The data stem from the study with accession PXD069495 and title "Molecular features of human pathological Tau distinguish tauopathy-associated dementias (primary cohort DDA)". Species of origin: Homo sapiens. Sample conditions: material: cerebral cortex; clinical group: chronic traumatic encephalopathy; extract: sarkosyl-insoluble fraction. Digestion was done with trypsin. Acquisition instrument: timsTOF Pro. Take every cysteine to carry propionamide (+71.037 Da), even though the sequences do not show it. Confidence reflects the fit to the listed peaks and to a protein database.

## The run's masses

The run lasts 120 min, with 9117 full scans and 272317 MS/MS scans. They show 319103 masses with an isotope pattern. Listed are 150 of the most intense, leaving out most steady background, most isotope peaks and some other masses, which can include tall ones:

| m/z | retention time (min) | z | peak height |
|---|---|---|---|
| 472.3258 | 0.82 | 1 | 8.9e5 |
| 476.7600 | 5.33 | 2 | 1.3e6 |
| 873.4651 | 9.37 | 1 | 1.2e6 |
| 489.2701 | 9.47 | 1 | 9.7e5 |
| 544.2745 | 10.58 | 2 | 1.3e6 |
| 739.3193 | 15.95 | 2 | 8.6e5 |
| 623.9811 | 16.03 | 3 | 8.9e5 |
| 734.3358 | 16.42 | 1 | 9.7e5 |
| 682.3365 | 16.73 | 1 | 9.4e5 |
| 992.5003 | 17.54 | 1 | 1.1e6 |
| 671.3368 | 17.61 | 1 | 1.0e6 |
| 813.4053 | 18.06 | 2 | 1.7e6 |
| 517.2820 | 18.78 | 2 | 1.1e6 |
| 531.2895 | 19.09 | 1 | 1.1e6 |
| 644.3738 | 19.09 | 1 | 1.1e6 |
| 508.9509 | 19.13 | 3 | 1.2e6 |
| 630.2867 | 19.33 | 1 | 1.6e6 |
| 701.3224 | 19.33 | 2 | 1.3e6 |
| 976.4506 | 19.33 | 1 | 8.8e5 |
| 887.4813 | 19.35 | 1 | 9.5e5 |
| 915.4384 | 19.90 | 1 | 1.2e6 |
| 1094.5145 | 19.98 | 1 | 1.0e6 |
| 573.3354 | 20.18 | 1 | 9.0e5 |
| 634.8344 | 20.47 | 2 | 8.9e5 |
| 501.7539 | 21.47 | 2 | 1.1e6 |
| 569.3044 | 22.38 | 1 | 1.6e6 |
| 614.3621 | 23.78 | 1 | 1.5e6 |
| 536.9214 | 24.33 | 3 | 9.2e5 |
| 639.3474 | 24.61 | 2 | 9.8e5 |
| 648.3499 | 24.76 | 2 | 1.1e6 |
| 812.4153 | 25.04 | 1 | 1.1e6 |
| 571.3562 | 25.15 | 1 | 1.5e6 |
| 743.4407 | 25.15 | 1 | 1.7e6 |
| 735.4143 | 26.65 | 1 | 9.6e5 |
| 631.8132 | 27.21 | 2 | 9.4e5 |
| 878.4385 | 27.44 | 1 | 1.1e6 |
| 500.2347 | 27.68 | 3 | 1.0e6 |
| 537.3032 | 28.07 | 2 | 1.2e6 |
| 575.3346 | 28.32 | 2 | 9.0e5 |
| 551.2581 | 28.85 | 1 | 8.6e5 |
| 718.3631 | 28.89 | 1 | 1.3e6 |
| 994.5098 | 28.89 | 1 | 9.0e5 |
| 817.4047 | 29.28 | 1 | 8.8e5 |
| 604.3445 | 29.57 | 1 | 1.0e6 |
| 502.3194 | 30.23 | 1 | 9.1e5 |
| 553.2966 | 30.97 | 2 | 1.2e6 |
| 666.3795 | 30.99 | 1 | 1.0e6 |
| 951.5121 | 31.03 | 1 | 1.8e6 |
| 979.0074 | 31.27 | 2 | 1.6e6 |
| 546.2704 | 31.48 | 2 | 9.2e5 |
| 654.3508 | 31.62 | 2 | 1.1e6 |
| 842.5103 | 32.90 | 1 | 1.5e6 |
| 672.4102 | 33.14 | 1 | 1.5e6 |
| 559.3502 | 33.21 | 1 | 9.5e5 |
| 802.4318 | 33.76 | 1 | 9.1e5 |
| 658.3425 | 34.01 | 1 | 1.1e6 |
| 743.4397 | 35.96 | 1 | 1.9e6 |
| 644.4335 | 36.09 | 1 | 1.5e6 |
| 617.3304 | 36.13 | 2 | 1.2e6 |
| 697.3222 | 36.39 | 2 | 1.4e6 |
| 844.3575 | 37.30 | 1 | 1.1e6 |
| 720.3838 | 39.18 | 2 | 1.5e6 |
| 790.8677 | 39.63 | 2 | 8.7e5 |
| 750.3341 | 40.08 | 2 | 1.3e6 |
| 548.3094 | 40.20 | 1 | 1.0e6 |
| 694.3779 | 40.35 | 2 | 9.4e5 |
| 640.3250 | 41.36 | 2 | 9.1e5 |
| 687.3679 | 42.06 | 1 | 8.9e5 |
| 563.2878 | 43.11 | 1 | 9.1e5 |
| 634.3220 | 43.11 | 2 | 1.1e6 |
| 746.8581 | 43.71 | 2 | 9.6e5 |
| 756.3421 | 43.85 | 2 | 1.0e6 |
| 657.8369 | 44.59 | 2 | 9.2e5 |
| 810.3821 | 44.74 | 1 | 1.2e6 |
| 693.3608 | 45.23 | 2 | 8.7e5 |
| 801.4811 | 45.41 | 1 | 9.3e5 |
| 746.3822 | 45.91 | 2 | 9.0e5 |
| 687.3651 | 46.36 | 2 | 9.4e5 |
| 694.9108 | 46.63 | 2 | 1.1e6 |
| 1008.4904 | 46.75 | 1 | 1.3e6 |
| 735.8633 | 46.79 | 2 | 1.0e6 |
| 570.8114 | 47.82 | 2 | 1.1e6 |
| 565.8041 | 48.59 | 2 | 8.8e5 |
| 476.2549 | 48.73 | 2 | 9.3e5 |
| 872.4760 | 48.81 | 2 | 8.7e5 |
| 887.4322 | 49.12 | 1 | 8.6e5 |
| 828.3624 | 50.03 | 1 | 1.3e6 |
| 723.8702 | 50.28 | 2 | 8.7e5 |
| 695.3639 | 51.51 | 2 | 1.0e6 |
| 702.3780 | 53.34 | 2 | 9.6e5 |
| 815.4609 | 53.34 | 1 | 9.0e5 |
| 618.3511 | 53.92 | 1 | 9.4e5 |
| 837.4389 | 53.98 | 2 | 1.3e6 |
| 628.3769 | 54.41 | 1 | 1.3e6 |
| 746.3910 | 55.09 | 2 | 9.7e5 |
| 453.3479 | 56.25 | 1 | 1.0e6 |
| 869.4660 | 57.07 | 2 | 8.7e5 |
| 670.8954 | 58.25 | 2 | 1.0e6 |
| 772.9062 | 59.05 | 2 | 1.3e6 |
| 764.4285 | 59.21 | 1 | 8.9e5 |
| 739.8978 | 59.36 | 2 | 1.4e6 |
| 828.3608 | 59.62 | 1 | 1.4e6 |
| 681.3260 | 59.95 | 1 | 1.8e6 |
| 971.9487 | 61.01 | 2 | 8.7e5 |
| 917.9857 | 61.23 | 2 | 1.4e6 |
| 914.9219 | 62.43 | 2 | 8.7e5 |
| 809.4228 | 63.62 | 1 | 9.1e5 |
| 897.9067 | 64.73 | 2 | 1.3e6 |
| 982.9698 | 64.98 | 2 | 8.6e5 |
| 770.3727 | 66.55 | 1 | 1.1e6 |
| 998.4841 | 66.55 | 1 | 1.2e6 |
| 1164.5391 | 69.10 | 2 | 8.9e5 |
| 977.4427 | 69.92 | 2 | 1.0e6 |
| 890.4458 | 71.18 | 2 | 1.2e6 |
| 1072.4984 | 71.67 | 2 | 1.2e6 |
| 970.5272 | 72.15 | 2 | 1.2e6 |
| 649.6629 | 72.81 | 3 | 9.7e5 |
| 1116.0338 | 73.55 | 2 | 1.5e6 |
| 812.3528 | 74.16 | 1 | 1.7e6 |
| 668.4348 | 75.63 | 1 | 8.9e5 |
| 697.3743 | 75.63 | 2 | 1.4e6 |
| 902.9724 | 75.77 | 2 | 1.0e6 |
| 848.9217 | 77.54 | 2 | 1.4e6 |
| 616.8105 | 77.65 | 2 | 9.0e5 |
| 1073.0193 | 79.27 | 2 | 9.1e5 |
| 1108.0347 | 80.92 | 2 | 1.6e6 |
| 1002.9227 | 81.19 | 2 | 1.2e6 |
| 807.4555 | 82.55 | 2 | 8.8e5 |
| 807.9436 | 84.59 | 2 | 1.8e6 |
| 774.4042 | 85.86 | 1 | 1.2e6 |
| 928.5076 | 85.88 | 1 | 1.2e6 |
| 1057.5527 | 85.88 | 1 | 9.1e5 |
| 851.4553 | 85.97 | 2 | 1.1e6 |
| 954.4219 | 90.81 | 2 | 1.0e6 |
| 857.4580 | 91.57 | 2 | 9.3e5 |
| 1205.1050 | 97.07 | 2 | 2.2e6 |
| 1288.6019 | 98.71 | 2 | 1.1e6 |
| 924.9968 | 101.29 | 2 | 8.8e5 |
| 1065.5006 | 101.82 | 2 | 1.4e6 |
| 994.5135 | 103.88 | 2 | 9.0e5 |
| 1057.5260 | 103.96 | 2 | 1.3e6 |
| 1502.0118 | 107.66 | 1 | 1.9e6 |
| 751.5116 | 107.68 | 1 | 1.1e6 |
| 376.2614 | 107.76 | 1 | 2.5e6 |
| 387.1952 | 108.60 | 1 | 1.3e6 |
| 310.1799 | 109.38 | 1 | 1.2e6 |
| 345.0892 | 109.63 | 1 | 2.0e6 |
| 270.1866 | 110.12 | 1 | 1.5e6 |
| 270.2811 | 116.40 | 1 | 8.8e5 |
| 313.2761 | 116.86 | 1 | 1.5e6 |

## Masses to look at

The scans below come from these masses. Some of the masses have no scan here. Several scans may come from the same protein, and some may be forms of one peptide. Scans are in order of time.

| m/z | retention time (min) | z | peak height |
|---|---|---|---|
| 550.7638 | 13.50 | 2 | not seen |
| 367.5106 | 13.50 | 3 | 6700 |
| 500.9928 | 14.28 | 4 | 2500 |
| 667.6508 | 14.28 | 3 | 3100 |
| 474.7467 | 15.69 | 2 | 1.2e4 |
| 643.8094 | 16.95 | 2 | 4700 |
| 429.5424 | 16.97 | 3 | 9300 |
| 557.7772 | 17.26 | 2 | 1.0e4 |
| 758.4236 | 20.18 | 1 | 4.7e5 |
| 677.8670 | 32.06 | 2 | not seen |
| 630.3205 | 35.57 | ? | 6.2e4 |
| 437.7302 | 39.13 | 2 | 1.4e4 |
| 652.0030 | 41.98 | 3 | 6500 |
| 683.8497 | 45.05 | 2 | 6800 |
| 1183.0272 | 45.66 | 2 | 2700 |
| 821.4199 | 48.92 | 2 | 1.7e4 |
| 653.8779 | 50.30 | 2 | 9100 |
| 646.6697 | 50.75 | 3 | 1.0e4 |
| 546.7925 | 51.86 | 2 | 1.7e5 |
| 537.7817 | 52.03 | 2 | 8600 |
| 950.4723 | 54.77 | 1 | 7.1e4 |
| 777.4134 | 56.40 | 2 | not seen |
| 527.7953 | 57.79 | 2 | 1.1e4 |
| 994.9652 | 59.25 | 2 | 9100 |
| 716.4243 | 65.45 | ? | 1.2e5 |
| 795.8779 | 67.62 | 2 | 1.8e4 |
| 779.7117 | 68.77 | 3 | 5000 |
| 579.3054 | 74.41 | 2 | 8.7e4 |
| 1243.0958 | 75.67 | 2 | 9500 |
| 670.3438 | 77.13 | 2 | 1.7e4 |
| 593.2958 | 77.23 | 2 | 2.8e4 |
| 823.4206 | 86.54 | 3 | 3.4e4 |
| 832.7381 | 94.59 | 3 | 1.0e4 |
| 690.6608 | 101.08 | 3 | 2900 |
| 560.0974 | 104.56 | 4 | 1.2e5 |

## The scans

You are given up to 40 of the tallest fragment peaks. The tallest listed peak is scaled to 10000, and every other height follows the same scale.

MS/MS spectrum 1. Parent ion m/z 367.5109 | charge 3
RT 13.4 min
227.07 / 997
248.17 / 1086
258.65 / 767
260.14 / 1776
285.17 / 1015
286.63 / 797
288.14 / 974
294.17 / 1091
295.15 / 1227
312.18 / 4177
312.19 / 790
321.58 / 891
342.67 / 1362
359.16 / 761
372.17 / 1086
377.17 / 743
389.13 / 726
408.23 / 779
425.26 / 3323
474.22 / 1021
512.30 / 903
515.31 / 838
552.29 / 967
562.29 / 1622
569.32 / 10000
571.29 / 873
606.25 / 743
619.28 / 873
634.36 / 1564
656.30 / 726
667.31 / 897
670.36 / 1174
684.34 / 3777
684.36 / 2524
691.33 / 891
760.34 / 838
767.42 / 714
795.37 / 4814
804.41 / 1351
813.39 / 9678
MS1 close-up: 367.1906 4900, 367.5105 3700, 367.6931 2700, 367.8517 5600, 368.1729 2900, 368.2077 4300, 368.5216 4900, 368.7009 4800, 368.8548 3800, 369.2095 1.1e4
Fragment annotation:
312.18,y2
425.26,y3
512.30,y4
569.32,y5
285.17,y5^2
684.34,y6
342.67,y6^2
813.39,y7
288.14,b2
294.17,y2-H2O
295.15,y2-NH3
408.23,y3-NH3
552.29,y5-NH3
667.31,y6-NH3
795.37,y7-H2O
260.14,a2
389.13,internal EDGS
Peptide call: CIEDGSIHR
P(correct): 0.99
From: Succinate dehydrogenase [ubiquinone] flavoprotein subunit, mitochondrial (SDHA, P31040)

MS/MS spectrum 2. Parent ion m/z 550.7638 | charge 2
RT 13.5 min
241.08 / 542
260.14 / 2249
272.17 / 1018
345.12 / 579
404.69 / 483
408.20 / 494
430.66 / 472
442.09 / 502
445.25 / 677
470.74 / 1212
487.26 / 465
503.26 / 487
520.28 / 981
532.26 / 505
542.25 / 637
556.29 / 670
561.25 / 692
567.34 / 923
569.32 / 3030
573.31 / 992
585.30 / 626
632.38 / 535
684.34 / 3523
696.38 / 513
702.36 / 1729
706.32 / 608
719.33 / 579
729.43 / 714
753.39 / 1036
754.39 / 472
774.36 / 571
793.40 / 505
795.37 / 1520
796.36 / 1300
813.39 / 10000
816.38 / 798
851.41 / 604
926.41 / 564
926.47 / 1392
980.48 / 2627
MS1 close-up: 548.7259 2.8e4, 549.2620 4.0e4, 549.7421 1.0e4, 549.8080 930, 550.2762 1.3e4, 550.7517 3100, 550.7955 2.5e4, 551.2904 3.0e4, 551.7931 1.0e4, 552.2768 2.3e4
Same neutral mass as scan 1, at another charge and at about the same time. The peaks in common include that scan's y5, y6 and y7.
Fragment annotation:
569.32,y5
684.34,y6
813.39,y7
926.47,y8
926.41,b8
795.37,y7-H2O
796.36,y7-NH3
260.14,a2
542.25,precursor-NH3^2
Peptide call: CIEDGSIHR
P(correct): 0.99
From: Succinate dehydrogenase [ubiquinone] flavoprotein subunit, mitochondrial (SDHA, P31040)

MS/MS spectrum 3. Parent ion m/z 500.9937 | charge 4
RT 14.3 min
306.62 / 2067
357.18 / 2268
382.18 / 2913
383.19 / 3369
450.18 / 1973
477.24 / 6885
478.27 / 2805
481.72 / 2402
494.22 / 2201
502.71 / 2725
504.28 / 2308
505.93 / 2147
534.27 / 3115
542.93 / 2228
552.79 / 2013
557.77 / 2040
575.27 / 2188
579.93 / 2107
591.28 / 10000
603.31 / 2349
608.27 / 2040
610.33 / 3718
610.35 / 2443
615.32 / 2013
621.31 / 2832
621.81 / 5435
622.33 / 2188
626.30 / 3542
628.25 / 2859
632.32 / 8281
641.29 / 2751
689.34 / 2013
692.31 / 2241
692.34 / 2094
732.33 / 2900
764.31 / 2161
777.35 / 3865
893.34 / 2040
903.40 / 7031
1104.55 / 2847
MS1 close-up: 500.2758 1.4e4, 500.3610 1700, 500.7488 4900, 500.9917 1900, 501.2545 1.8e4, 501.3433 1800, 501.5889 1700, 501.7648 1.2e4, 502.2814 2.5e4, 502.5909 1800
Fragment annotation:
632.32,y5
1104.55,y9
552.79,y9^2
621.31,y10^2
591.28,y14^3
Peptide call: TQEQCVHNETKNELEK
P(correct): 0.90
From: Dynamin-like GTPase OPA1, mitochondrial (OPA1, O60313)

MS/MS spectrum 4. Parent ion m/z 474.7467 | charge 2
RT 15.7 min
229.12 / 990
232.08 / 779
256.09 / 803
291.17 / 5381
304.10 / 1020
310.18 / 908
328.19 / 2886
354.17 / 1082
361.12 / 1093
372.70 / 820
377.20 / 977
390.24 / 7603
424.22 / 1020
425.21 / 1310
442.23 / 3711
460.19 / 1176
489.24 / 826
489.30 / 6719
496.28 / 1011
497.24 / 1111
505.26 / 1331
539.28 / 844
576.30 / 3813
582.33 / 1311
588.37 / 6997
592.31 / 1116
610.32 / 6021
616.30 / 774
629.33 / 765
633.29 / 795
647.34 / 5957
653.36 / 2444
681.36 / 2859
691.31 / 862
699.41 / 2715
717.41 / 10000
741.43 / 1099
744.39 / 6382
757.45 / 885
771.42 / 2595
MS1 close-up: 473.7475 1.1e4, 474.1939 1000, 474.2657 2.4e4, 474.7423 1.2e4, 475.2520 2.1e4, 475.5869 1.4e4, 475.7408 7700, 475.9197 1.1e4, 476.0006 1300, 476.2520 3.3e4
Fragment annotation:
291.17,y3
390.24,y4
489.30,y5
588.37,y6
717.41,y7
232.08,b2
361.12,b3
460.19,b4
699.41,y7-H2O
229.12,internal EV
328.19,internal EVV
Peptide call: GCEVVVSGK
P(correct): 0.99
From: Small ribosomal subunit protein uS3 (RPS3, P23396)

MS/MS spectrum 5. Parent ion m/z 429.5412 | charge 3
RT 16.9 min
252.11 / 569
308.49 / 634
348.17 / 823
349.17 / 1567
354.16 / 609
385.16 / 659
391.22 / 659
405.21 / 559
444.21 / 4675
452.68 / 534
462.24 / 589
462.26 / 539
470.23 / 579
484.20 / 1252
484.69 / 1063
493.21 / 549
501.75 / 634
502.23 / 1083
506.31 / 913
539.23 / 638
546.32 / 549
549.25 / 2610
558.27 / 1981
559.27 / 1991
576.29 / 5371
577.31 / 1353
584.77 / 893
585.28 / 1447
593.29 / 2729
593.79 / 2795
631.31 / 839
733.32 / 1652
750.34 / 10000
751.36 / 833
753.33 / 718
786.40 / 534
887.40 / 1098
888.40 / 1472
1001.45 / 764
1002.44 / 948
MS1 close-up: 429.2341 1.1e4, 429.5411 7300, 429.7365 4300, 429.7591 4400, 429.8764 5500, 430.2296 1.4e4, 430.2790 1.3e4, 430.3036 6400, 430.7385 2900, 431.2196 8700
Fragment annotation:
349.17,y2
462.24,y3
576.29,y4
750.34,y5
887.40,y6
444.21,y6^2
1001.45,y7
593.29,y9^2
559.27,y4-NH3
733.32,y5-NH3
549.25,y8-NH3^2
584.77,y9-NH3^2
252.11,internal NH
593.79,y9^2+i
Peptide call: TALNHCNLCR
P(correct): 0.99
From: Dynamin-like GTPase OPA1, mitochondrial (OPA1, O60313)

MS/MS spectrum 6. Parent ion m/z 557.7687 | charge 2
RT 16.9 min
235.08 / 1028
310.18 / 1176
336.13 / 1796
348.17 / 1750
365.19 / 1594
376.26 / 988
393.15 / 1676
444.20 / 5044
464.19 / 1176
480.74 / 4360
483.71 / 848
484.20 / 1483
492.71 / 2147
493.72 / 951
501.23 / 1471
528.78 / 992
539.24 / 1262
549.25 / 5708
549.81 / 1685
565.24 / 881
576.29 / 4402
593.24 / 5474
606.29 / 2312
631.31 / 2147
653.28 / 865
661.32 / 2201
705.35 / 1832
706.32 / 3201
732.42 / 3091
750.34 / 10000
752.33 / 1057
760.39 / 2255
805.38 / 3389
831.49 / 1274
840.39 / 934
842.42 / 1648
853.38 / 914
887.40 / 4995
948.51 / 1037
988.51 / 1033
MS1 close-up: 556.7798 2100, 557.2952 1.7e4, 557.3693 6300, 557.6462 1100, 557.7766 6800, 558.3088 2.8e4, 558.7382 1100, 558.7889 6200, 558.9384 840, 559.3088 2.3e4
Compared with scan 5, this peptide measures about 172.08 Da lighter. Shared peaks include that scan's y4, y5, y6 and y6^2.
Fragment annotation:
576.29,y4
750.34,y5
887.40,y6
444.20,y6^2
501.23,y7^2
365.19,b3
539.24,b4
653.28,b5
492.71,y7-NH3^2
348.17,b3-NH3
549.25,precursor-NH3^2
Peptide call: LNHCNLCR
P(correct): 0.99
From: Dynamin-like GTPase OPA1, mitochondrial (OPA1, O60313)

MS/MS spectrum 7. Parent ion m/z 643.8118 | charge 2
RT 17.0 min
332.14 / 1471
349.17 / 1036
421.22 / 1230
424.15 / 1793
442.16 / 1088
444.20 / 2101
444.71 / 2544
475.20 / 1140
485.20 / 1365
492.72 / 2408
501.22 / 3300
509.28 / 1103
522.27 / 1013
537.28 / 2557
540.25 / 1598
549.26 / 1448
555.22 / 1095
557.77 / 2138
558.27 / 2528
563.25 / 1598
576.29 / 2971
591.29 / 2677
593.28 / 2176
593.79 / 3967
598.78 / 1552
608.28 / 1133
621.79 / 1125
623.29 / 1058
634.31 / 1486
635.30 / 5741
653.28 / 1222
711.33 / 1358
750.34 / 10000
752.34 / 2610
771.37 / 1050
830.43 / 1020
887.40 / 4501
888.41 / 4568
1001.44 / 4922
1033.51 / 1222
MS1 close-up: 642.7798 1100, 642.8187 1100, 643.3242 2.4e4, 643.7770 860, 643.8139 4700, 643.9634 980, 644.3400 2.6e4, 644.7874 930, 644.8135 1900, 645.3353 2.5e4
Same neutral mass as scan 5, at another charge and at about the same time. The peaks in common include that scan's y2, y4, y5, y6, y6^2, y7 and y9^2.
Fragment annotation:
349.17,y2
576.29,y4
750.34,y5
887.40,y6
444.20,y6^2
1001.44,y7
501.22,y7^2
557.77,y8^2
593.28,y9^2
537.28,b5
711.33,b6
332.14,y2-NH3
492.72,y7-NH3^2
549.26,y8-NH3^2
509.28,a5
635.30,precursor-NH3^2
558.27,y8^2+i
888.41,y6+i
Peptide call: TALNHCNLCR
P(correct): 0.99
From: Dynamin-like GTPase OPA1, mitochondrial (OPA1, O60313)

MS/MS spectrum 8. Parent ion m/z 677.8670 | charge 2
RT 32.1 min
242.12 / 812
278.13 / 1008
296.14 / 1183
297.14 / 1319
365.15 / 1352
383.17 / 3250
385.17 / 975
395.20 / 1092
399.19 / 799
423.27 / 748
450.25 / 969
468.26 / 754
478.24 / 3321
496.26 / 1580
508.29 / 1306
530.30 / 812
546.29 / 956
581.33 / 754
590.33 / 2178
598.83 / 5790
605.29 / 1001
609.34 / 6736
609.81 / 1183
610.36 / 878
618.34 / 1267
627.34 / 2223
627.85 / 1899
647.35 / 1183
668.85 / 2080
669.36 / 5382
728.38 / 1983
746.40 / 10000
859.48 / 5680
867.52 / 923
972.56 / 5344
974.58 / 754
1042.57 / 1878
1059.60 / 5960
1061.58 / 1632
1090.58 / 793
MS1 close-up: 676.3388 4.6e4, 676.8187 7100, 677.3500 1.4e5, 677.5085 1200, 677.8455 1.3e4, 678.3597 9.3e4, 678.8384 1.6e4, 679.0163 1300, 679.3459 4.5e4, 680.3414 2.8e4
Fragment annotation:
395.20,y3
508.29,y4
859.48,y7
972.56,y8
1059.60,y9
530.30,y9^2
598.83,y10^2
627.34,y11^2
296.14,b3
383.17,b4
496.26,b5
609.34,b6
746.40,b7
1042.57,y9-NH3
590.33,y10-NH3^2
618.34,y11-H2O^2
278.13,b3-H2O
365.15,b4-H2O
478.24,b5-H2O
728.38,b7-H2O
468.26,a5
668.85,precursor-H2O^2
669.36,precursor-NH3^2
Peptide call: TGHSLLHTLYGR
P(correct): 0.99
From: Succinate dehydrogenase [ubiquinone] flavoprotein subunit, mitochondrial (SDHA, P31040)

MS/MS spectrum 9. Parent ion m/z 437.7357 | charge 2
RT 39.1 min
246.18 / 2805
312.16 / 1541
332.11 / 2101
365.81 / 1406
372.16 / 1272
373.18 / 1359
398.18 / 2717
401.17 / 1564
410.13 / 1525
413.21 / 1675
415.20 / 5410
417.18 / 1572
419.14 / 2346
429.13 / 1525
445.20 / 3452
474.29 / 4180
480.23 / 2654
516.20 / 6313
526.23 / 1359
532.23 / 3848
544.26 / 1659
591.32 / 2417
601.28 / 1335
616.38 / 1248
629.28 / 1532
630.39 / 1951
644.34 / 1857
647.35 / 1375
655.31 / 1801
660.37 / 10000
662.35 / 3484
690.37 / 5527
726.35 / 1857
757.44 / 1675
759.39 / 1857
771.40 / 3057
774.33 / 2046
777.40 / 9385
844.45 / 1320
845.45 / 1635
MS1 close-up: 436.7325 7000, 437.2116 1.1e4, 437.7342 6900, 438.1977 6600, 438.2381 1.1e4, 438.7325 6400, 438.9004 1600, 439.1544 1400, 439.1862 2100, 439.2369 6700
Fragment annotation:
246.18,y2
474.29,y4
690.37,y6
777.40,y7
401.17,b4
516.20,b5
629.28,b6
759.39,y7-H2O
601.28,a6
332.11,internal SED
419.14,internal SSED
Peptide call: PSSEDLVK
P(correct): 0.90
From: Dynamin-like GTPase OPA1, mitochondrial (OPA1, O60313)

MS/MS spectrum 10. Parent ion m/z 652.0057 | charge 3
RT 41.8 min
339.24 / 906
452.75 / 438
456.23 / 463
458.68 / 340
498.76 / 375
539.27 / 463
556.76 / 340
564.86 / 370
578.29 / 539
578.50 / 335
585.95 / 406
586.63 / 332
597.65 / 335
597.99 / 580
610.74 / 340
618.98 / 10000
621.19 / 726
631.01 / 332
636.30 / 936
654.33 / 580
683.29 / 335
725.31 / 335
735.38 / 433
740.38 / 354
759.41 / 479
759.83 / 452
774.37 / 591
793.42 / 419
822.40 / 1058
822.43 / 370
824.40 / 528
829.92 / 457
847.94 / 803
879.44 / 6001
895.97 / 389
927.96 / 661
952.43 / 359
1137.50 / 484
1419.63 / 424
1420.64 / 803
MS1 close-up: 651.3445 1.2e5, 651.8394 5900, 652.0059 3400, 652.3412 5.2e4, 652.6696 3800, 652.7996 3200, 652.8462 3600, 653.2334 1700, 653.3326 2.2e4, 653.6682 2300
Fragment annotation:
636.30,y5
735.38,y6
822.40,y7
1137.50,y10
1419.63,y13
774.37,y14^2
879.44,y16^2
927.96,y17^2
895.97,y17-CH4SO^2
339.24,internal PIK
Peptide call: VPPIKPNAGEESVM(+15.99)NLDK
P(correct): 0.90
From: Succinate dehydrogenase [ubiquinone] flavoprotein subunit, mitochondrial (SDHA, P31040)

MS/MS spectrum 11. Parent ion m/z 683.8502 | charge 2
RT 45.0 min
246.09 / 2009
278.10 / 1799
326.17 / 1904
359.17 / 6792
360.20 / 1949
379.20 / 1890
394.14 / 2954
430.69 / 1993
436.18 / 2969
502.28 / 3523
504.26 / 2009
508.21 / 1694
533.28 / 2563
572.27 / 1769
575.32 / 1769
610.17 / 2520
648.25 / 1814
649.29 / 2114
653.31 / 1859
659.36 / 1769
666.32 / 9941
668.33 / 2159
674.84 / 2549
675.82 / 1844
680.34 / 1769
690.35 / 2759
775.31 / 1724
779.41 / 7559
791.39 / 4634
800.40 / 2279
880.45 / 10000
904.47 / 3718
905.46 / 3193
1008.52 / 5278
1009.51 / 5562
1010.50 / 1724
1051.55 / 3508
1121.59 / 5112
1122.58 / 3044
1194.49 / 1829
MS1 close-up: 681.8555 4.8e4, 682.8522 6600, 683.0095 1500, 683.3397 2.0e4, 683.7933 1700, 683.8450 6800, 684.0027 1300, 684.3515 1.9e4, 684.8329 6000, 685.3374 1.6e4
Fragment annotation:
666.32,y6
779.41,y7
880.45,y8
1008.52,y9
1121.59,y10
246.09,b2
359.17,b3
649.29,y6-NH3
674.84,precursor-H2O^2
1009.51,y9+i
Peptide call: CALQTIYGAEAR
P(correct): 0.85
From: Succinate dehydrogenase [ubiquinone] flavoprotein subunit, mitochondrial (SDHA, P31040)

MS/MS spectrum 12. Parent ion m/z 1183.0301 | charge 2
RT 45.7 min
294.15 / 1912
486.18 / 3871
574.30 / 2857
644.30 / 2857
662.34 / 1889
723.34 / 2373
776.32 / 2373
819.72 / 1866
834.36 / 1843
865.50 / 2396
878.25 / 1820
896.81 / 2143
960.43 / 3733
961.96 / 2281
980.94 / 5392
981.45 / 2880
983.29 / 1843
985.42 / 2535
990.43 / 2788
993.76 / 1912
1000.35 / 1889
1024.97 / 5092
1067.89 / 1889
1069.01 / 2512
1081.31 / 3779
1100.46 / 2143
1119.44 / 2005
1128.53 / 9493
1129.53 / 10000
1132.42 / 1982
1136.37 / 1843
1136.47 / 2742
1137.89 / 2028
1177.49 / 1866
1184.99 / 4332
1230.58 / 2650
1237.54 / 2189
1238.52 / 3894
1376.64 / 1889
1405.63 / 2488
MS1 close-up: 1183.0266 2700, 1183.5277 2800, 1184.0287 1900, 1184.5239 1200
Fragment annotation:
574.30,y5
960.43,y9
1128.53,y11
1376.64,y13
980.94,y19^2
1136.47,b11
1237.54,b12
1405.63,b14
644.30,y6-NH3
486.18,internal PGTDD
1129.53,y11+i
Peptide call: ETSSPGTDDVFTPAPSDSPSSQR
P(correct): 0.90
From: Sodium/hydrogen exchanger 1 (SLC9A1, P19634)

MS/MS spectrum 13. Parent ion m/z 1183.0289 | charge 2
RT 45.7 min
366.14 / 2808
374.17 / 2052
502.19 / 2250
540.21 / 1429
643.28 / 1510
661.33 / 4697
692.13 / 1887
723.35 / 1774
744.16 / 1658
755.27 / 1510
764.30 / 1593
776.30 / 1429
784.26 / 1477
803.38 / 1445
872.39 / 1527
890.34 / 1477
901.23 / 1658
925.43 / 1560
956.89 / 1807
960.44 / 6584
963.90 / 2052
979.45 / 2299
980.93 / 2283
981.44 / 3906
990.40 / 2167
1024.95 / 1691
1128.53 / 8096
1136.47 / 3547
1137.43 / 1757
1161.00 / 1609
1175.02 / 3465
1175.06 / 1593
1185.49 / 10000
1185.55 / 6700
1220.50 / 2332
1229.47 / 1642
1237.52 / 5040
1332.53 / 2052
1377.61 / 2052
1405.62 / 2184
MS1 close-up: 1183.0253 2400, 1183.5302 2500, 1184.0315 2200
Same precursor as scan 12 and at about the same time. Shared peaks include that scan's b11, b12, b14, y9, y11 and y19^2.
Fragment annotation:
661.33,y6
960.44,y9
1128.53,y11
980.93,y19^2
890.34,b9
1136.47,b11
1237.52,b12
1405.62,b14
1377.61,a14
Peptide call: ETSSPGTDDVFTPAPSDSPSSQR
P(correct): 0.90
From: Sodium/hydrogen exchanger 1 (SLC9A1, P19634)

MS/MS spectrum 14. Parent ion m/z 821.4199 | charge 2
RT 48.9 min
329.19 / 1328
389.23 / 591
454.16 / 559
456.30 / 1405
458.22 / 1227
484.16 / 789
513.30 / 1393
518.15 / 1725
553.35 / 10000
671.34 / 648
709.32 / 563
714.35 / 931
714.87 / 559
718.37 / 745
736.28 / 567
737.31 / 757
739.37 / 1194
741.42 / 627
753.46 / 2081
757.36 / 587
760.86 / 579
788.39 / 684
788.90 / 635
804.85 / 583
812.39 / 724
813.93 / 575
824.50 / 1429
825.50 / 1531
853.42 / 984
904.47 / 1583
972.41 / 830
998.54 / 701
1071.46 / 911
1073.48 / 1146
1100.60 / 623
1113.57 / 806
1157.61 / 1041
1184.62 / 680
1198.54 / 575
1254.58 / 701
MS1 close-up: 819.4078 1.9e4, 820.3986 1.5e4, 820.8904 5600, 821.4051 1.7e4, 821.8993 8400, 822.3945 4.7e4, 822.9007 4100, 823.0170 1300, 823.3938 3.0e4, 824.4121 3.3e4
Fragment annotation:
456.30,y4
553.35,y5
753.46,y7
824.50,y8
998.54,y9
1113.57,y10
1184.62,y11
714.35,y13^2
458.22,b4
972.41,b9-H2O
Peptide call: TLNEADCATVPPAIR
P(correct): 0.99
From: Succinate dehydrogenase [ubiquinone] flavoprotein subunit, mitochondrial (SDHA, P31040)
Apparently also in the isolation window: GM(+15.99)YDGPVYEVPATPK, 2+, precursor 820.39. Ions: y5 513.30, y7 741.42, y8 904.47, y10 1100.60

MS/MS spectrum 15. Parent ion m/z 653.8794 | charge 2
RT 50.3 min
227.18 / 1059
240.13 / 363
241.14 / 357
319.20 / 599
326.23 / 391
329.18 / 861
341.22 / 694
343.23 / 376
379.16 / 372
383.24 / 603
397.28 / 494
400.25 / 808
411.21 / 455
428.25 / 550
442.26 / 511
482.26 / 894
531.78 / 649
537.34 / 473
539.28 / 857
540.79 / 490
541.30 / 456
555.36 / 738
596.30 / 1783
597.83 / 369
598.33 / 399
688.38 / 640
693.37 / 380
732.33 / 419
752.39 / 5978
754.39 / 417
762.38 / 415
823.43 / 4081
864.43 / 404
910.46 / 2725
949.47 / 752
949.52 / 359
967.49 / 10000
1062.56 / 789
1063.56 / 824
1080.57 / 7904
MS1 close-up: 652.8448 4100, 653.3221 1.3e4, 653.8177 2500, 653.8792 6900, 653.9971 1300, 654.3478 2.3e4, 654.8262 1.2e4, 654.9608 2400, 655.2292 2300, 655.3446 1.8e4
Fragment annotation:
319.20,y3
482.26,y4
539.28,y5
596.30,y6
752.39,y8
823.43,y9
910.46,y10
967.49,y11
1080.57,y12
540.79,y12^2
227.18,b2
397.28,b4
555.36,b6
949.47,y11-H2O
1062.56,y12-H2O
1063.56,y12-NH3
531.78,y12-H2O^2
537.34,b6-H2O
329.18,internal LGSA
379.16,internal GGYT
Peptide call: LILGSAVGGGYTAK
P(correct): 0.99
From: Dynamin-like GTPase OPA1, mitochondrial (OPA1, O60313)

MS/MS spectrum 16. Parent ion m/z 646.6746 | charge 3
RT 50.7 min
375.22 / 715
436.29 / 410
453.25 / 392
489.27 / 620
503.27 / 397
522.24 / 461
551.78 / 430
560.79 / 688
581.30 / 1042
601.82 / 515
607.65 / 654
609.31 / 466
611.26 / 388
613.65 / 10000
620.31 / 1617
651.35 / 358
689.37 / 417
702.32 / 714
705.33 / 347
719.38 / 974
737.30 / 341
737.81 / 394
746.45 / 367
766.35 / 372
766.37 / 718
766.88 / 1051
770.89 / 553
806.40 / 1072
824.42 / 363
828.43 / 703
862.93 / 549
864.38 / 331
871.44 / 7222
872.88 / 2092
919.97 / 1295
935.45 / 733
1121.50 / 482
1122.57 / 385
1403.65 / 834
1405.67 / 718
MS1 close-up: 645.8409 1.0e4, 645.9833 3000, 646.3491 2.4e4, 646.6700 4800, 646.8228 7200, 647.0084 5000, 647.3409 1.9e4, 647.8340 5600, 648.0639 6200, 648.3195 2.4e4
Compared with scan 10, the neutral mass is about 15.99 Da lighter. Moved by the same mass: scan 10's y5 to 620.31, y6 to 719.38, y7 to 806.40, y10 to 1121.50, y13 to 1403.65.
Fragment annotation:
375.22,y3
489.27,y4
620.31,y5
719.38,y6
806.40,y7
935.45,y8
1121.50,y10
1403.65,y13
702.32,y13^2
766.37,y14^2
871.44,y16^2
919.97,y17^2
613.65,y17^3
746.45,b7
862.93,y16-NH3^2
601.82,b12-NH3^2
651.35,b13-NH3^2
436.29,internal PPIK
766.88,y14^2+i
Peptide call: VPPIKPNAGEESVMNLDK
P(correct): 0.99
From: Succinate dehydrogenase [ubiquinone] flavoprotein subunit, mitochondrial (SDHA, P31040)

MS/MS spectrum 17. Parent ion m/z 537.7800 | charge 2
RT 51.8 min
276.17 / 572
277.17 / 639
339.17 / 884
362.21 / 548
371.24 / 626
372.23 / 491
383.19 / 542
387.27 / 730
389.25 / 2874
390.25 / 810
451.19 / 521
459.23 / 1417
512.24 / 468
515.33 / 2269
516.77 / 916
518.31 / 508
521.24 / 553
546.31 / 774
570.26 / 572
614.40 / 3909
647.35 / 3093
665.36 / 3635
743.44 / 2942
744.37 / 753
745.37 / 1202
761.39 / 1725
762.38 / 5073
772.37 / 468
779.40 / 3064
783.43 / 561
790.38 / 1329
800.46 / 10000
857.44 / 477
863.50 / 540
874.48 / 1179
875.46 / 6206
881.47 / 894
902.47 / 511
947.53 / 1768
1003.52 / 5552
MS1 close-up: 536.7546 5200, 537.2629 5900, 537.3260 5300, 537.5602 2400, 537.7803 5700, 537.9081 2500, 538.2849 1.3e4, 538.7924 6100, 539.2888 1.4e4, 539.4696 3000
Fragment annotation:
276.17,y2
389.25,y3
665.36,y5
779.40,y6
1003.52,y8
371.24,y3-H2O
372.23,y3-NH3
518.31,y4-H2O
647.35,y5-H2O
761.39,y6-H2O
762.38,y6-NH3
874.48,y7-H2O
875.46,y7-NH3
521.24,b5-H2O
339.17,internal E(-18.01)LN
362.21,internal FLT
Peptide call: AE(-18.01)LNEFLTR
P(correct): 0.55
Other candidates: AELNE(-18.01)FLTR (confidence 0.20)
Positional isomers that this scan does not fully resolve.
From: Small ribosomal subunit protein uS3 (RPS3, P23396), if the peptide is right

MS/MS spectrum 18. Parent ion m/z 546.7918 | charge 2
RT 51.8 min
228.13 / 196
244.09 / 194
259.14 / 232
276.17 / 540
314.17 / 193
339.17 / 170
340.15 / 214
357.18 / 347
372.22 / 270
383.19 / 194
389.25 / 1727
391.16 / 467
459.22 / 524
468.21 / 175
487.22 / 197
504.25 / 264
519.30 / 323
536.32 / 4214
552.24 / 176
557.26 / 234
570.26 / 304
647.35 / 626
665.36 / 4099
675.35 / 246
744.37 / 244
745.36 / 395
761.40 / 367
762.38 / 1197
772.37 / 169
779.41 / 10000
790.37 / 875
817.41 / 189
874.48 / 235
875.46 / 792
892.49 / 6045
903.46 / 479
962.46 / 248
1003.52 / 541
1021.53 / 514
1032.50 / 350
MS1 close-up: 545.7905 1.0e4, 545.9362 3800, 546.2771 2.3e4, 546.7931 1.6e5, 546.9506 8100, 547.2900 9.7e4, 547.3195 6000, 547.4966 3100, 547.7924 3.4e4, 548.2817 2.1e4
Fragment annotation:
276.17,y2
389.25,y3
536.32,y4
665.36,y5
779.41,y6
892.49,y7
1021.53,y8
314.17,b3
557.26,b5
817.41,b7
259.14,y2-NH3
372.22,y3-NH3
519.30,y4-NH3
647.35,y5-H2O
761.40,y6-H2O
762.38,y6-NH3
874.48,y7-H2O
875.46,y7-NH3
1003.52,y8-H2O
228.13,internal LN
244.09,internal NE
339.17,internal ELN-H2O
357.18,internal ELN
391.16,internal NEF
504.25,internal LNEF
Peptide call: AELNEFLTR
P(correct): 0.99
From: Small ribosomal subunit protein uS3 (RPS3, P23396)

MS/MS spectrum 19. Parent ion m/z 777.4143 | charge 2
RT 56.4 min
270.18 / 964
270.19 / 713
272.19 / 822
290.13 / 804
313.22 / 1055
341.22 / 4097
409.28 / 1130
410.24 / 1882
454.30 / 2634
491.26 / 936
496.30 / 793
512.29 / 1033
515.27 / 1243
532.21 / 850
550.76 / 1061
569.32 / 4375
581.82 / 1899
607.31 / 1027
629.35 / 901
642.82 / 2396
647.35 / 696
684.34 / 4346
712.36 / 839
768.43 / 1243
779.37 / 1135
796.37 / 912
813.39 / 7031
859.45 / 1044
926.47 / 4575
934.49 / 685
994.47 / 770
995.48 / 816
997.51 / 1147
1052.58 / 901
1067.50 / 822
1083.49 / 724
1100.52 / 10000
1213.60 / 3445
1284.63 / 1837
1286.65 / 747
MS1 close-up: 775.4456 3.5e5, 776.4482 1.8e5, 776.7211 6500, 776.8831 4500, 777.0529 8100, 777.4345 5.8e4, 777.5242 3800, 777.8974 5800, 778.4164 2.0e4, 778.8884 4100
Compared with scan 2, the neutral mass is about 453.30 Da heavier. Recurring here: scan 2's y5, y6, y7 and y8.
Fragment annotation:
512.29,y4
569.32,y5
684.34,y6
813.39,y7
926.47,y8
1100.52,y9
550.76,y9^2
1213.60,y10
607.31,y10^2
1284.63,y11
642.82,y11^2
270.18,b3
341.22,b4
454.30,b5
1083.49,y9-NH3
313.22,a4
532.21,internal CIED
Peptide call: GVIALCIEDGSIHR
P(correct): 0.99
From: Succinate dehydrogenase [ubiquinone] flavoprotein subunit, mitochondrial (SDHA, P31040)

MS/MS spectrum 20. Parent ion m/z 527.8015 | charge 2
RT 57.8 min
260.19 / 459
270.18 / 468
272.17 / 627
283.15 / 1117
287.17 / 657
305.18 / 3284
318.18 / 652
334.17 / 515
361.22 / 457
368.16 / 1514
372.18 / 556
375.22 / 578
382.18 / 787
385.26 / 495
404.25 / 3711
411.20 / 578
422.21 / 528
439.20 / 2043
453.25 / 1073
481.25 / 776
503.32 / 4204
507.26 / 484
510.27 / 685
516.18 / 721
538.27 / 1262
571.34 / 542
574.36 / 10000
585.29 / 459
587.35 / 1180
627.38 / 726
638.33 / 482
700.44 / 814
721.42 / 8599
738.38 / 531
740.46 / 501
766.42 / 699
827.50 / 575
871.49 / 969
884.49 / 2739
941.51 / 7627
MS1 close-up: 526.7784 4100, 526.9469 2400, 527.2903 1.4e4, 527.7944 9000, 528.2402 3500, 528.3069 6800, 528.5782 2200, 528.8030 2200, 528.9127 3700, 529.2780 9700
Fragment annotation:
305.18,y3
404.25,y4
503.32,y5
574.36,y6
721.42,y7
361.22,y7^2
884.49,y8
941.51,y9
334.17,b3
481.25,b4
287.17,y3-H2O
453.25,a4
270.18,internal AVV
318.18,internal FAV
368.16,internal GYF
382.18,internal YFA
439.20,internal GYFA
Peptide call: LGYFAVVTGK
P(correct): 0.99
From: Dynamin-like GTPase OPA1, mitochondrial (OPA1, O60313)

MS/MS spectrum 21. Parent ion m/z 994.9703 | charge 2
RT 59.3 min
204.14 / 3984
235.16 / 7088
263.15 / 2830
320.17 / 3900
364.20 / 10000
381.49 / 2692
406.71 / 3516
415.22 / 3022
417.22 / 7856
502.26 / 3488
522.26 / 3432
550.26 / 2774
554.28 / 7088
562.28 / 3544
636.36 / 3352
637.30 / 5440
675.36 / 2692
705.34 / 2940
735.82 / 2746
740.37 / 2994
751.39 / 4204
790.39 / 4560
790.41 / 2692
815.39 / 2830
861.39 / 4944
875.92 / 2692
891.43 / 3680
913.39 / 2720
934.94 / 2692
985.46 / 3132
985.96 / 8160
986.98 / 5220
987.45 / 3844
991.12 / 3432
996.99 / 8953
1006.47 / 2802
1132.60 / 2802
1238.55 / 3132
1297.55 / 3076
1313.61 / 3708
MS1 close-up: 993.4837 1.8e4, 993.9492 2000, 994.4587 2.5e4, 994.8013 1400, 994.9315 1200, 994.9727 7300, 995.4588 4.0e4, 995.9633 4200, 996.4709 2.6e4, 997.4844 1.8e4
Fragment annotation:
417.22,y4
554.28,y5
740.37,y7
985.46,y9
1313.61,y13
861.39,y16^2
502.26,b5
1238.55,y12-H2O
735.82,y14-NH3^2
985.96,precursor-H2O^2
Peptide call: PGLYACGEAACASVHGANR
P(correct): 0.85
From: Succinate dehydrogenase [ubiquinone] flavoprotein subunit, mitochondrial (SDHA, P31040)

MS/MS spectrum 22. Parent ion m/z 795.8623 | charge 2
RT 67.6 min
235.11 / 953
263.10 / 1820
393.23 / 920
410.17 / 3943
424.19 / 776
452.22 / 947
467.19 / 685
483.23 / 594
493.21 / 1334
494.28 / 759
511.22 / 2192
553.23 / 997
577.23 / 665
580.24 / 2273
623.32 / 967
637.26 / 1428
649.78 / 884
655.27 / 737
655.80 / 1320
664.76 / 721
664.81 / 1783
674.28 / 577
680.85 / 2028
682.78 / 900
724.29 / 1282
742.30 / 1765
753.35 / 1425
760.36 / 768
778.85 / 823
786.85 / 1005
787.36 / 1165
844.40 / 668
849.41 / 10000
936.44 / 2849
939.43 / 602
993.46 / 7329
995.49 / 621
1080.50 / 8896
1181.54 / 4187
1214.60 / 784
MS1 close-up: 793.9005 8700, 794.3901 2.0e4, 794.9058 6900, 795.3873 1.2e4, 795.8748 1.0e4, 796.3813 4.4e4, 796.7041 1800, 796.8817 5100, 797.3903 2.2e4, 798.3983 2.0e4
Fragment annotation:
393.23,y3
494.28,y4
623.32,y5
849.41,y7
936.44,y8
993.46,y9
1080.50,y10
1181.54,y11
664.81,y12^2
263.10,b2
410.17,b3
511.22,b4
655.27,b6
742.30,b7
655.80,y12-H2O^2
493.21,b4-H2O
580.24,b5-H2O
637.26,b6-H2O
724.29,b7-H2O
483.23,a4
786.85,precursor-H2O^2
787.36,precursor-H2O^2+i
Peptide call: DFFTSGSPEETAFR
P(correct): 0.99
From: Dynamin-like GTPase OPA1, mitochondrial (OPA1, O60313)

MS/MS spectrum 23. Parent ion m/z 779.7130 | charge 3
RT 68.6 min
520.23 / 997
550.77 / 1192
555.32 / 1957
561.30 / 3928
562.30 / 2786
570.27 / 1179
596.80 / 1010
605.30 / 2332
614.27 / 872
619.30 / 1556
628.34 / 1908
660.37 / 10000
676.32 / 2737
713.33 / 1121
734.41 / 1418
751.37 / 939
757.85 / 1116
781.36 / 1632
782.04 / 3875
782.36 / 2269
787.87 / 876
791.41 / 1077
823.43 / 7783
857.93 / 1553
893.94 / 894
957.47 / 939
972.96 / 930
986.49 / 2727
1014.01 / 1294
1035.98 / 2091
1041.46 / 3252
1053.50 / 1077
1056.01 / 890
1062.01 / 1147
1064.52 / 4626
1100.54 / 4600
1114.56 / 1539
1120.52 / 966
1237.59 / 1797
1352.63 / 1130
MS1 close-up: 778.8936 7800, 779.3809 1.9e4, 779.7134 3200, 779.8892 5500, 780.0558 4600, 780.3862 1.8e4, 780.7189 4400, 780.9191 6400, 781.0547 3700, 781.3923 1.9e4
Fragment annotation:
561.30,y5
660.37,y6
823.43,y7
986.49,y8
1100.54,y9
550.77,y9^2
1062.01,y19^2
1041.46,b10
1237.59,b12
619.30,b12^2
676.32,b13^2
757.85,b14^2
1053.50,y19-NH3^2
1120.52,b11-H2O
Peptide call: VDGLM(+15.99)IHSGDPVNYYVDTAVR
P(correct): 0.85
From: Small ribosomal subunit protein uS3 (RPS3, P23396)

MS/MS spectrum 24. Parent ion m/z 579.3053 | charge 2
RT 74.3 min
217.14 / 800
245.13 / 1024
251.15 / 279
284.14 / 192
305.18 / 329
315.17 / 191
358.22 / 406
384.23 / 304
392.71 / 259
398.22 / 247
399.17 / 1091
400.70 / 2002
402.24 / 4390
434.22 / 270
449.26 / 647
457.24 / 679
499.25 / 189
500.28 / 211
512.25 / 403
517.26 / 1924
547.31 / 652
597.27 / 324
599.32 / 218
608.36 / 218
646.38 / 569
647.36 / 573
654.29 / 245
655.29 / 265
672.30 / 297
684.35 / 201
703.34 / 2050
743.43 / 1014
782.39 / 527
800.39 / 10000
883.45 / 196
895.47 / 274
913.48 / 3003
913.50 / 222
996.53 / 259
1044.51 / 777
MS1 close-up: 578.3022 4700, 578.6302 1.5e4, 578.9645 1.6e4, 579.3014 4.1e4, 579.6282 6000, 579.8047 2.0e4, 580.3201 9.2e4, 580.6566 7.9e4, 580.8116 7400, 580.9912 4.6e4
Fragment annotation:
305.18,y3
402.24,y4
517.26,y5
703.34,y6
800.39,y7
400.70,y7^2
913.48,y8
457.24,y8^2
1044.51,y9
245.13,b2
358.22,b3
384.23,y4-H2O
499.25,y5-H2O
782.39,y7-H2O
895.47,y8-H2O
217.14,a2
284.14,internal PW
399.17,internal PWD
512.25,internal LPWD
597.27,internal PWDPT
654.29,internal PWDPTG
Peptide call: IMLPWDPTGK
P(correct): 0.99
From: Small ribosomal subunit protein uS3 (RPS3, P23396)

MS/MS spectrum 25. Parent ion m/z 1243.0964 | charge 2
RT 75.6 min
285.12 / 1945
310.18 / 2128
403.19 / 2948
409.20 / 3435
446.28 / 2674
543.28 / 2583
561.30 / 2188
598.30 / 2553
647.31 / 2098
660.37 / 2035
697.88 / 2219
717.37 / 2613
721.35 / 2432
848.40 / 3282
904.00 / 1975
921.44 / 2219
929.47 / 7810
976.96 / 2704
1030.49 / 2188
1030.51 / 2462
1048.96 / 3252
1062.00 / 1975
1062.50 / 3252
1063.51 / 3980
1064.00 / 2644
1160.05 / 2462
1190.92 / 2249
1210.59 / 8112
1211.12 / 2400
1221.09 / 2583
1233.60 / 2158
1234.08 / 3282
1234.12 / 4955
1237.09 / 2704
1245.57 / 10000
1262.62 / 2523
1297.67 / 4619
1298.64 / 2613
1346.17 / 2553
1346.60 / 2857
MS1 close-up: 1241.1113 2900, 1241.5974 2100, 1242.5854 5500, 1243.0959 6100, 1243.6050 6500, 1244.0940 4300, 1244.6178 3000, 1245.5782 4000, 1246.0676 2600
Fragment annotation:
446.28,y4
561.30,y5
660.37,y6
976.96,y17^2
1233.60,precursor-H2O^2
1234.08,precursor-NH3^2
Peptide call: FVDGLM(+15.99)IHSGDPVNYYVDTAVR at M+1
P(correct): 0.35
From: Small ribosomal subunit protein uS3 (RPS3, P23396), if the peptide is right

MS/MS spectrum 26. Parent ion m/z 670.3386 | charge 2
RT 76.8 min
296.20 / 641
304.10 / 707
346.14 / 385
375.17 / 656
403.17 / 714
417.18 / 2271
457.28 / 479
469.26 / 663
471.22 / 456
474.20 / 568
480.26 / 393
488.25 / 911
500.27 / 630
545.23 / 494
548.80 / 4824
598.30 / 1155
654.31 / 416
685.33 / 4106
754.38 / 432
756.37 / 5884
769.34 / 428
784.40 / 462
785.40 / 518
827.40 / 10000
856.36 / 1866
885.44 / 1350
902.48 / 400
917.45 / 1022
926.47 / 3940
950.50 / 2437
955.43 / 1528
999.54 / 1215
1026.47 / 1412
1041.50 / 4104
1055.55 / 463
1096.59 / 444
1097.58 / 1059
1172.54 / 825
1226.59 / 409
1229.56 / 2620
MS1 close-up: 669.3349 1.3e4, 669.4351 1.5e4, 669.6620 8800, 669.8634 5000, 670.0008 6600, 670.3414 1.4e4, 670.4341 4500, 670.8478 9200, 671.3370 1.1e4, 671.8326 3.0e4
Fragment annotation:
480.26,y3
654.31,y4
769.34,y5
856.36,y6
955.43,y7
1026.47,y8
1226.59,y10
296.20,b3-H2O
Peptide call: LSLAVSDCFWK
P(correct): 0.90
From: Dynamin-like GTPase OPA1, mitochondrial (OPA1, O60313)

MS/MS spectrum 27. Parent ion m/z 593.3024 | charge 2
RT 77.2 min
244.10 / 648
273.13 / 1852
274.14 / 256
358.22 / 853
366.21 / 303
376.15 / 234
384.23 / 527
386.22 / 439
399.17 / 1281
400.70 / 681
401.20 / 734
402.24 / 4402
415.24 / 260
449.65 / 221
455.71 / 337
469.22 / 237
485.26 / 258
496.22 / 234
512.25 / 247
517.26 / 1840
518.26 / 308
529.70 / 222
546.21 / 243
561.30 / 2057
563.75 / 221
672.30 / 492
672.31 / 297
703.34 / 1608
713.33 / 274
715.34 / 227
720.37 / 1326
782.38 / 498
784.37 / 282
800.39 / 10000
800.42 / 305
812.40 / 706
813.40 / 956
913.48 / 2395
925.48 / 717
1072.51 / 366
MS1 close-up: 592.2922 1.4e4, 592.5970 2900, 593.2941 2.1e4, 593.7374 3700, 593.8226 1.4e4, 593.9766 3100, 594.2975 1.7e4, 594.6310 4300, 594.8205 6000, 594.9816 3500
Against scan 24, the neutral mass is about 27.99 Da heavier. Recurring here: scan 24's y4, y5, y6, y7, y7^2 and y8. Shifted by that mass: scan 24's b2 to 273.13, b3 to 386.22.
Fragment annotation:
402.24,y4
517.26,y5
703.34,y6
800.39,y7
400.70,y7^2
913.48,y8
273.13,b2
386.22,b3
784.37,b6
384.23,y4-H2O
782.38,y7-H2O
358.22,a3
399.17,internal PWD
496.22,internal PWDP
Peptide call: (+27.99)-IMLPWDPTGK
P(correct): 0.70
From: Small ribosomal subunit protein uS3 (RPS3, P23396), if the peptide is right

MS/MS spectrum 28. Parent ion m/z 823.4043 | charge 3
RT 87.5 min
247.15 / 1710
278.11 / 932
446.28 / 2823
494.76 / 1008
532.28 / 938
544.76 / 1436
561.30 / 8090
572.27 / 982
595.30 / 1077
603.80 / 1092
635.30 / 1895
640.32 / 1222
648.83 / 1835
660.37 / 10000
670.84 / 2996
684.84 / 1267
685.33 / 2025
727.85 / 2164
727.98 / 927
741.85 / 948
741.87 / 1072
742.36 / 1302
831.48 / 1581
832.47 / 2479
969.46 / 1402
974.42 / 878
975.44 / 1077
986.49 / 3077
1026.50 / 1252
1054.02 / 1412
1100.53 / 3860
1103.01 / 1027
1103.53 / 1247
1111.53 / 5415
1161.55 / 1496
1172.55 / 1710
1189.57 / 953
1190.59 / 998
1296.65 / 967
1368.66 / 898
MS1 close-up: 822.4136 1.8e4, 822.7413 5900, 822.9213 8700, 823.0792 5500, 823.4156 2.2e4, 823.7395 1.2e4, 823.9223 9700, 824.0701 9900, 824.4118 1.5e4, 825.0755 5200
Relative to scan 23, this peptide measures about 131.07 Da heavier. Recurring here: scan 23's y5, y6, y8 and y9. Moved by the same mass, divided by the ion's charge: scan 23's b10 to 1172.55 (b11 here), b12 to 1368.66 (b13 here), b12^2 to 684.84 (b13^2 here), b13^2 to 741.85 (b14^2 here).
Fragment annotation:
446.28,y4
561.30,y5
660.37,y6
986.49,y8
1100.53,y9
1296.65,y11
648.83,y11^2
1054.02,y19^2
1111.53,y20^2
247.15,b2
532.28,b5
1172.55,b11
635.30,b12^2
1368.66,b13
684.84,b13^2
741.85,b14^2
969.46,y8-NH3
640.32,y11-NH3^2
1103.01,y20-NH3^2
278.11,internal NY
742.36,b14^2+i
Peptide call: FVDGLMIHSGDPVNYYVDTAVR
P(correct): 0.90
From: Small ribosomal subunit protein uS3 (RPS3, P23396)

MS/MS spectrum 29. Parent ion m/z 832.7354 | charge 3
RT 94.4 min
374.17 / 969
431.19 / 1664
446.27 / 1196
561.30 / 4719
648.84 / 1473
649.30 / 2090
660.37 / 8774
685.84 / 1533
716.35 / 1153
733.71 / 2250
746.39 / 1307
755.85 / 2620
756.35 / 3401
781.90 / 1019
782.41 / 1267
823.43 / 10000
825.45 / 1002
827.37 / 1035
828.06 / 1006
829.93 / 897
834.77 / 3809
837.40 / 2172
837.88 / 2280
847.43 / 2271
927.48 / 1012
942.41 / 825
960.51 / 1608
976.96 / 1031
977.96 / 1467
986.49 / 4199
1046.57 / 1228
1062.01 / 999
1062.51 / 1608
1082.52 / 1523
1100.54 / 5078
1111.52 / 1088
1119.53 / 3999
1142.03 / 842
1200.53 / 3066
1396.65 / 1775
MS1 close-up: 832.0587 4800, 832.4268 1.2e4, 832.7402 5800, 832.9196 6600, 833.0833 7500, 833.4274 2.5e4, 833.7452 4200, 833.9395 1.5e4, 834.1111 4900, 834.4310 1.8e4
Fragment annotation:
446.27,y4
561.30,y5
660.37,y6
823.43,y7
986.49,y8
1100.54,y9
648.84,y11^2
1111.52,y20^2
1200.53,b11
649.30,b12^2
1396.65,b13
755.85,b14^2
837.40,b15^2
1082.52,y9-H2O
837.88,y15-H2O^2
756.35,b14^2+i
Peptide call: (+27.99)-FVDGLMIHSGDPVNYYVDTAVR
P(correct): 0.20
Other candidates: FVDGLMIHS(+27.99)GDPVNYYVDTAVR (confidence 0.05)
Positional isomers that this scan does not fully resolve.
From: Small ribosomal subunit protein uS3 (RPS3, P23396), if the peptide is right

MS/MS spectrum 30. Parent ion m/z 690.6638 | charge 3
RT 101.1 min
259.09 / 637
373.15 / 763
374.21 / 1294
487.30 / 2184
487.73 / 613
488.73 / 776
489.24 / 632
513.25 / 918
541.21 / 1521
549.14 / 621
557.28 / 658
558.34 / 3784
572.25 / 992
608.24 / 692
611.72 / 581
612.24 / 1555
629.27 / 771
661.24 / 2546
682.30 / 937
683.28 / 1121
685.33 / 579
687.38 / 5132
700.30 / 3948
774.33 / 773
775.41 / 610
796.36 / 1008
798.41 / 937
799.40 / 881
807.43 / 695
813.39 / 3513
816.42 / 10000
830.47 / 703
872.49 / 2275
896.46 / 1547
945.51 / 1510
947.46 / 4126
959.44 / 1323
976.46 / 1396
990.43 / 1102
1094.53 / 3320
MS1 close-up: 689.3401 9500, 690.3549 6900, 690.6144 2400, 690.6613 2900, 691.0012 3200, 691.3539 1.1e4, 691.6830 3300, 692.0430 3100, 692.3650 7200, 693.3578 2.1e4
Fragment annotation:
374.21,y3
487.30,y4
558.34,y5
687.38,y6
816.42,y7
947.46,y8
1094.53,y9
629.27,b5
700.30,b6
813.39,b7
976.46,b8
798.41,y7-H2O
799.40,y7-NH3
541.21,b4-NH3
612.24,b5-NH3
682.30,b6-H2O
683.28,b6-NH3
796.36,b7-NH3
959.44,b8-NH3
259.09,internal EE
373.15,internal WDA
Peptide call: QQWDAAIYFMEEALQAR
P(correct): 0.99
From: Dynamin-like GTPase OPA1, mitochondrial (OPA1, O60313)

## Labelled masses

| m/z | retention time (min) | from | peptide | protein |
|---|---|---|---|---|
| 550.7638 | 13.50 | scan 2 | CIEDGSIHR | SDHA |
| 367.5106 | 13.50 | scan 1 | CIEDGSIHR | SDHA |
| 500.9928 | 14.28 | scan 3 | TQEQCVHNETKNELEK | OPA1 |
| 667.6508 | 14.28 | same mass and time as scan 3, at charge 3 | TQEQCVHNETKNELEK | OPA1 |
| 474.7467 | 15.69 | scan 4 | GCEVVVSGK | RPS3 |
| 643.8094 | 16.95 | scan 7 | TALNHCNLCR | OPA1 |
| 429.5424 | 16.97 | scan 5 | TALNHCNLCR | OPA1 |
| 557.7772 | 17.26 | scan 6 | LNHCNLCR | OPA1 |
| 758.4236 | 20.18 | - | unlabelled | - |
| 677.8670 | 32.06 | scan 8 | TGHSLLHTLYGR | SDHA |
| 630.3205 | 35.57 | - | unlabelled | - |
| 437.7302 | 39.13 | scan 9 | PSSEDLVK | OPA1 |
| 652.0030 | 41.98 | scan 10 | VPPIKPNAGEESVM(+15.99)NLDK | SDHA |
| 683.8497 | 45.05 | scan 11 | CALQTIYGAEAR | SDHA |
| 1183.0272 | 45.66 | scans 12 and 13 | ETSSPGTDDVFTPAPSDSPSSQR | SLC9A1 |
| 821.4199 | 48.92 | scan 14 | TLNEADCATVPPAIR | SDHA |
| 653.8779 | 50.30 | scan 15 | LILGSAVGGGYTAK | OPA1 |
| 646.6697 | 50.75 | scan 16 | VPPIKPNAGEESVMNLDK | SDHA |
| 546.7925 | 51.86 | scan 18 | AELNEFLTR | RPS3 |
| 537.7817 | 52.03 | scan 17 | AE(-18.01)LNEFLTR (uncertain) | RPS3, if the peptide is right |
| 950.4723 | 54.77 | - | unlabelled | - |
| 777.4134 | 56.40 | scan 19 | GVIALCIEDGSIHR | SDHA |
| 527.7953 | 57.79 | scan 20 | LGYFAVVTGK | OPA1 |
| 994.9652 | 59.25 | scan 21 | PGLYACGEAACASVHGANR | SDHA |
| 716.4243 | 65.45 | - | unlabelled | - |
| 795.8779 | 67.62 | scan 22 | DFFTSGSPEETAFR | OPA1 |
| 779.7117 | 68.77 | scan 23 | VDGLM(+15.99)IHSGDPVNYYVDTAVR | RPS3 |
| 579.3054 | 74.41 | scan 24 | IMLPWDPTGK | RPS3 |
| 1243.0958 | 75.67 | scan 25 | FVDGLM(+15.99)IHSGDPVNYYVDTAVR at M+1 (only a guess) | RPS3, if the peptide is right |
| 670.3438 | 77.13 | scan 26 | LSLAVSDCFWK | OPA1 |
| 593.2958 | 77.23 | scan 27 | (+27.99)-IMLPWDPTGK (uncertain) | RPS3, if the peptide is right |
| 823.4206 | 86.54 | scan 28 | FVDGLMIHSGDPVNYYVDTAVR | RPS3 |
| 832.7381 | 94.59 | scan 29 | (+27.99)-FVDGLMIHSGDPVNYYVDTAVR (only a guess) | RPS3, if the peptide is right |
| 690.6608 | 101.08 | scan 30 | QQWDAAIYFMEEALQAR | OPA1 |
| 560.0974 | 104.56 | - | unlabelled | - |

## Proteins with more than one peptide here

- Scans 1, 2, 8, 10, 11, 14, 16, 19 and 21: 7 peptides of Succinate dehydrogenase [ubiquinone] flavoprotein subunit, mitochondrial (SDHA, P31040). These scans cover residues 196-207, 233-246, 433-451, 481-498, 574-585 and 648-662 of its 664 residues.
- Scans 3, 5, 6, 7, 9, 15, 20, 22, 26 and 30: 9 peptides of Dynamin-like GTPase OPA1, mitochondrial (OPA1, O60313). These scans cover residues 103-116, 157-164, 181-194, 496-505, 544-554, 739-755, 782-797 and 848-857 of its 960 residues.
- Scans 4, 18, 23, 24 and 28: 5 peptides of Small ribosomal subunit protein uS3 (RPS3, P23396). These scans cover residues 19-27, 133-141, 152-173 and 188-197 of its 243 residues. Scans 17, 25, 27 and 29 may belong here too.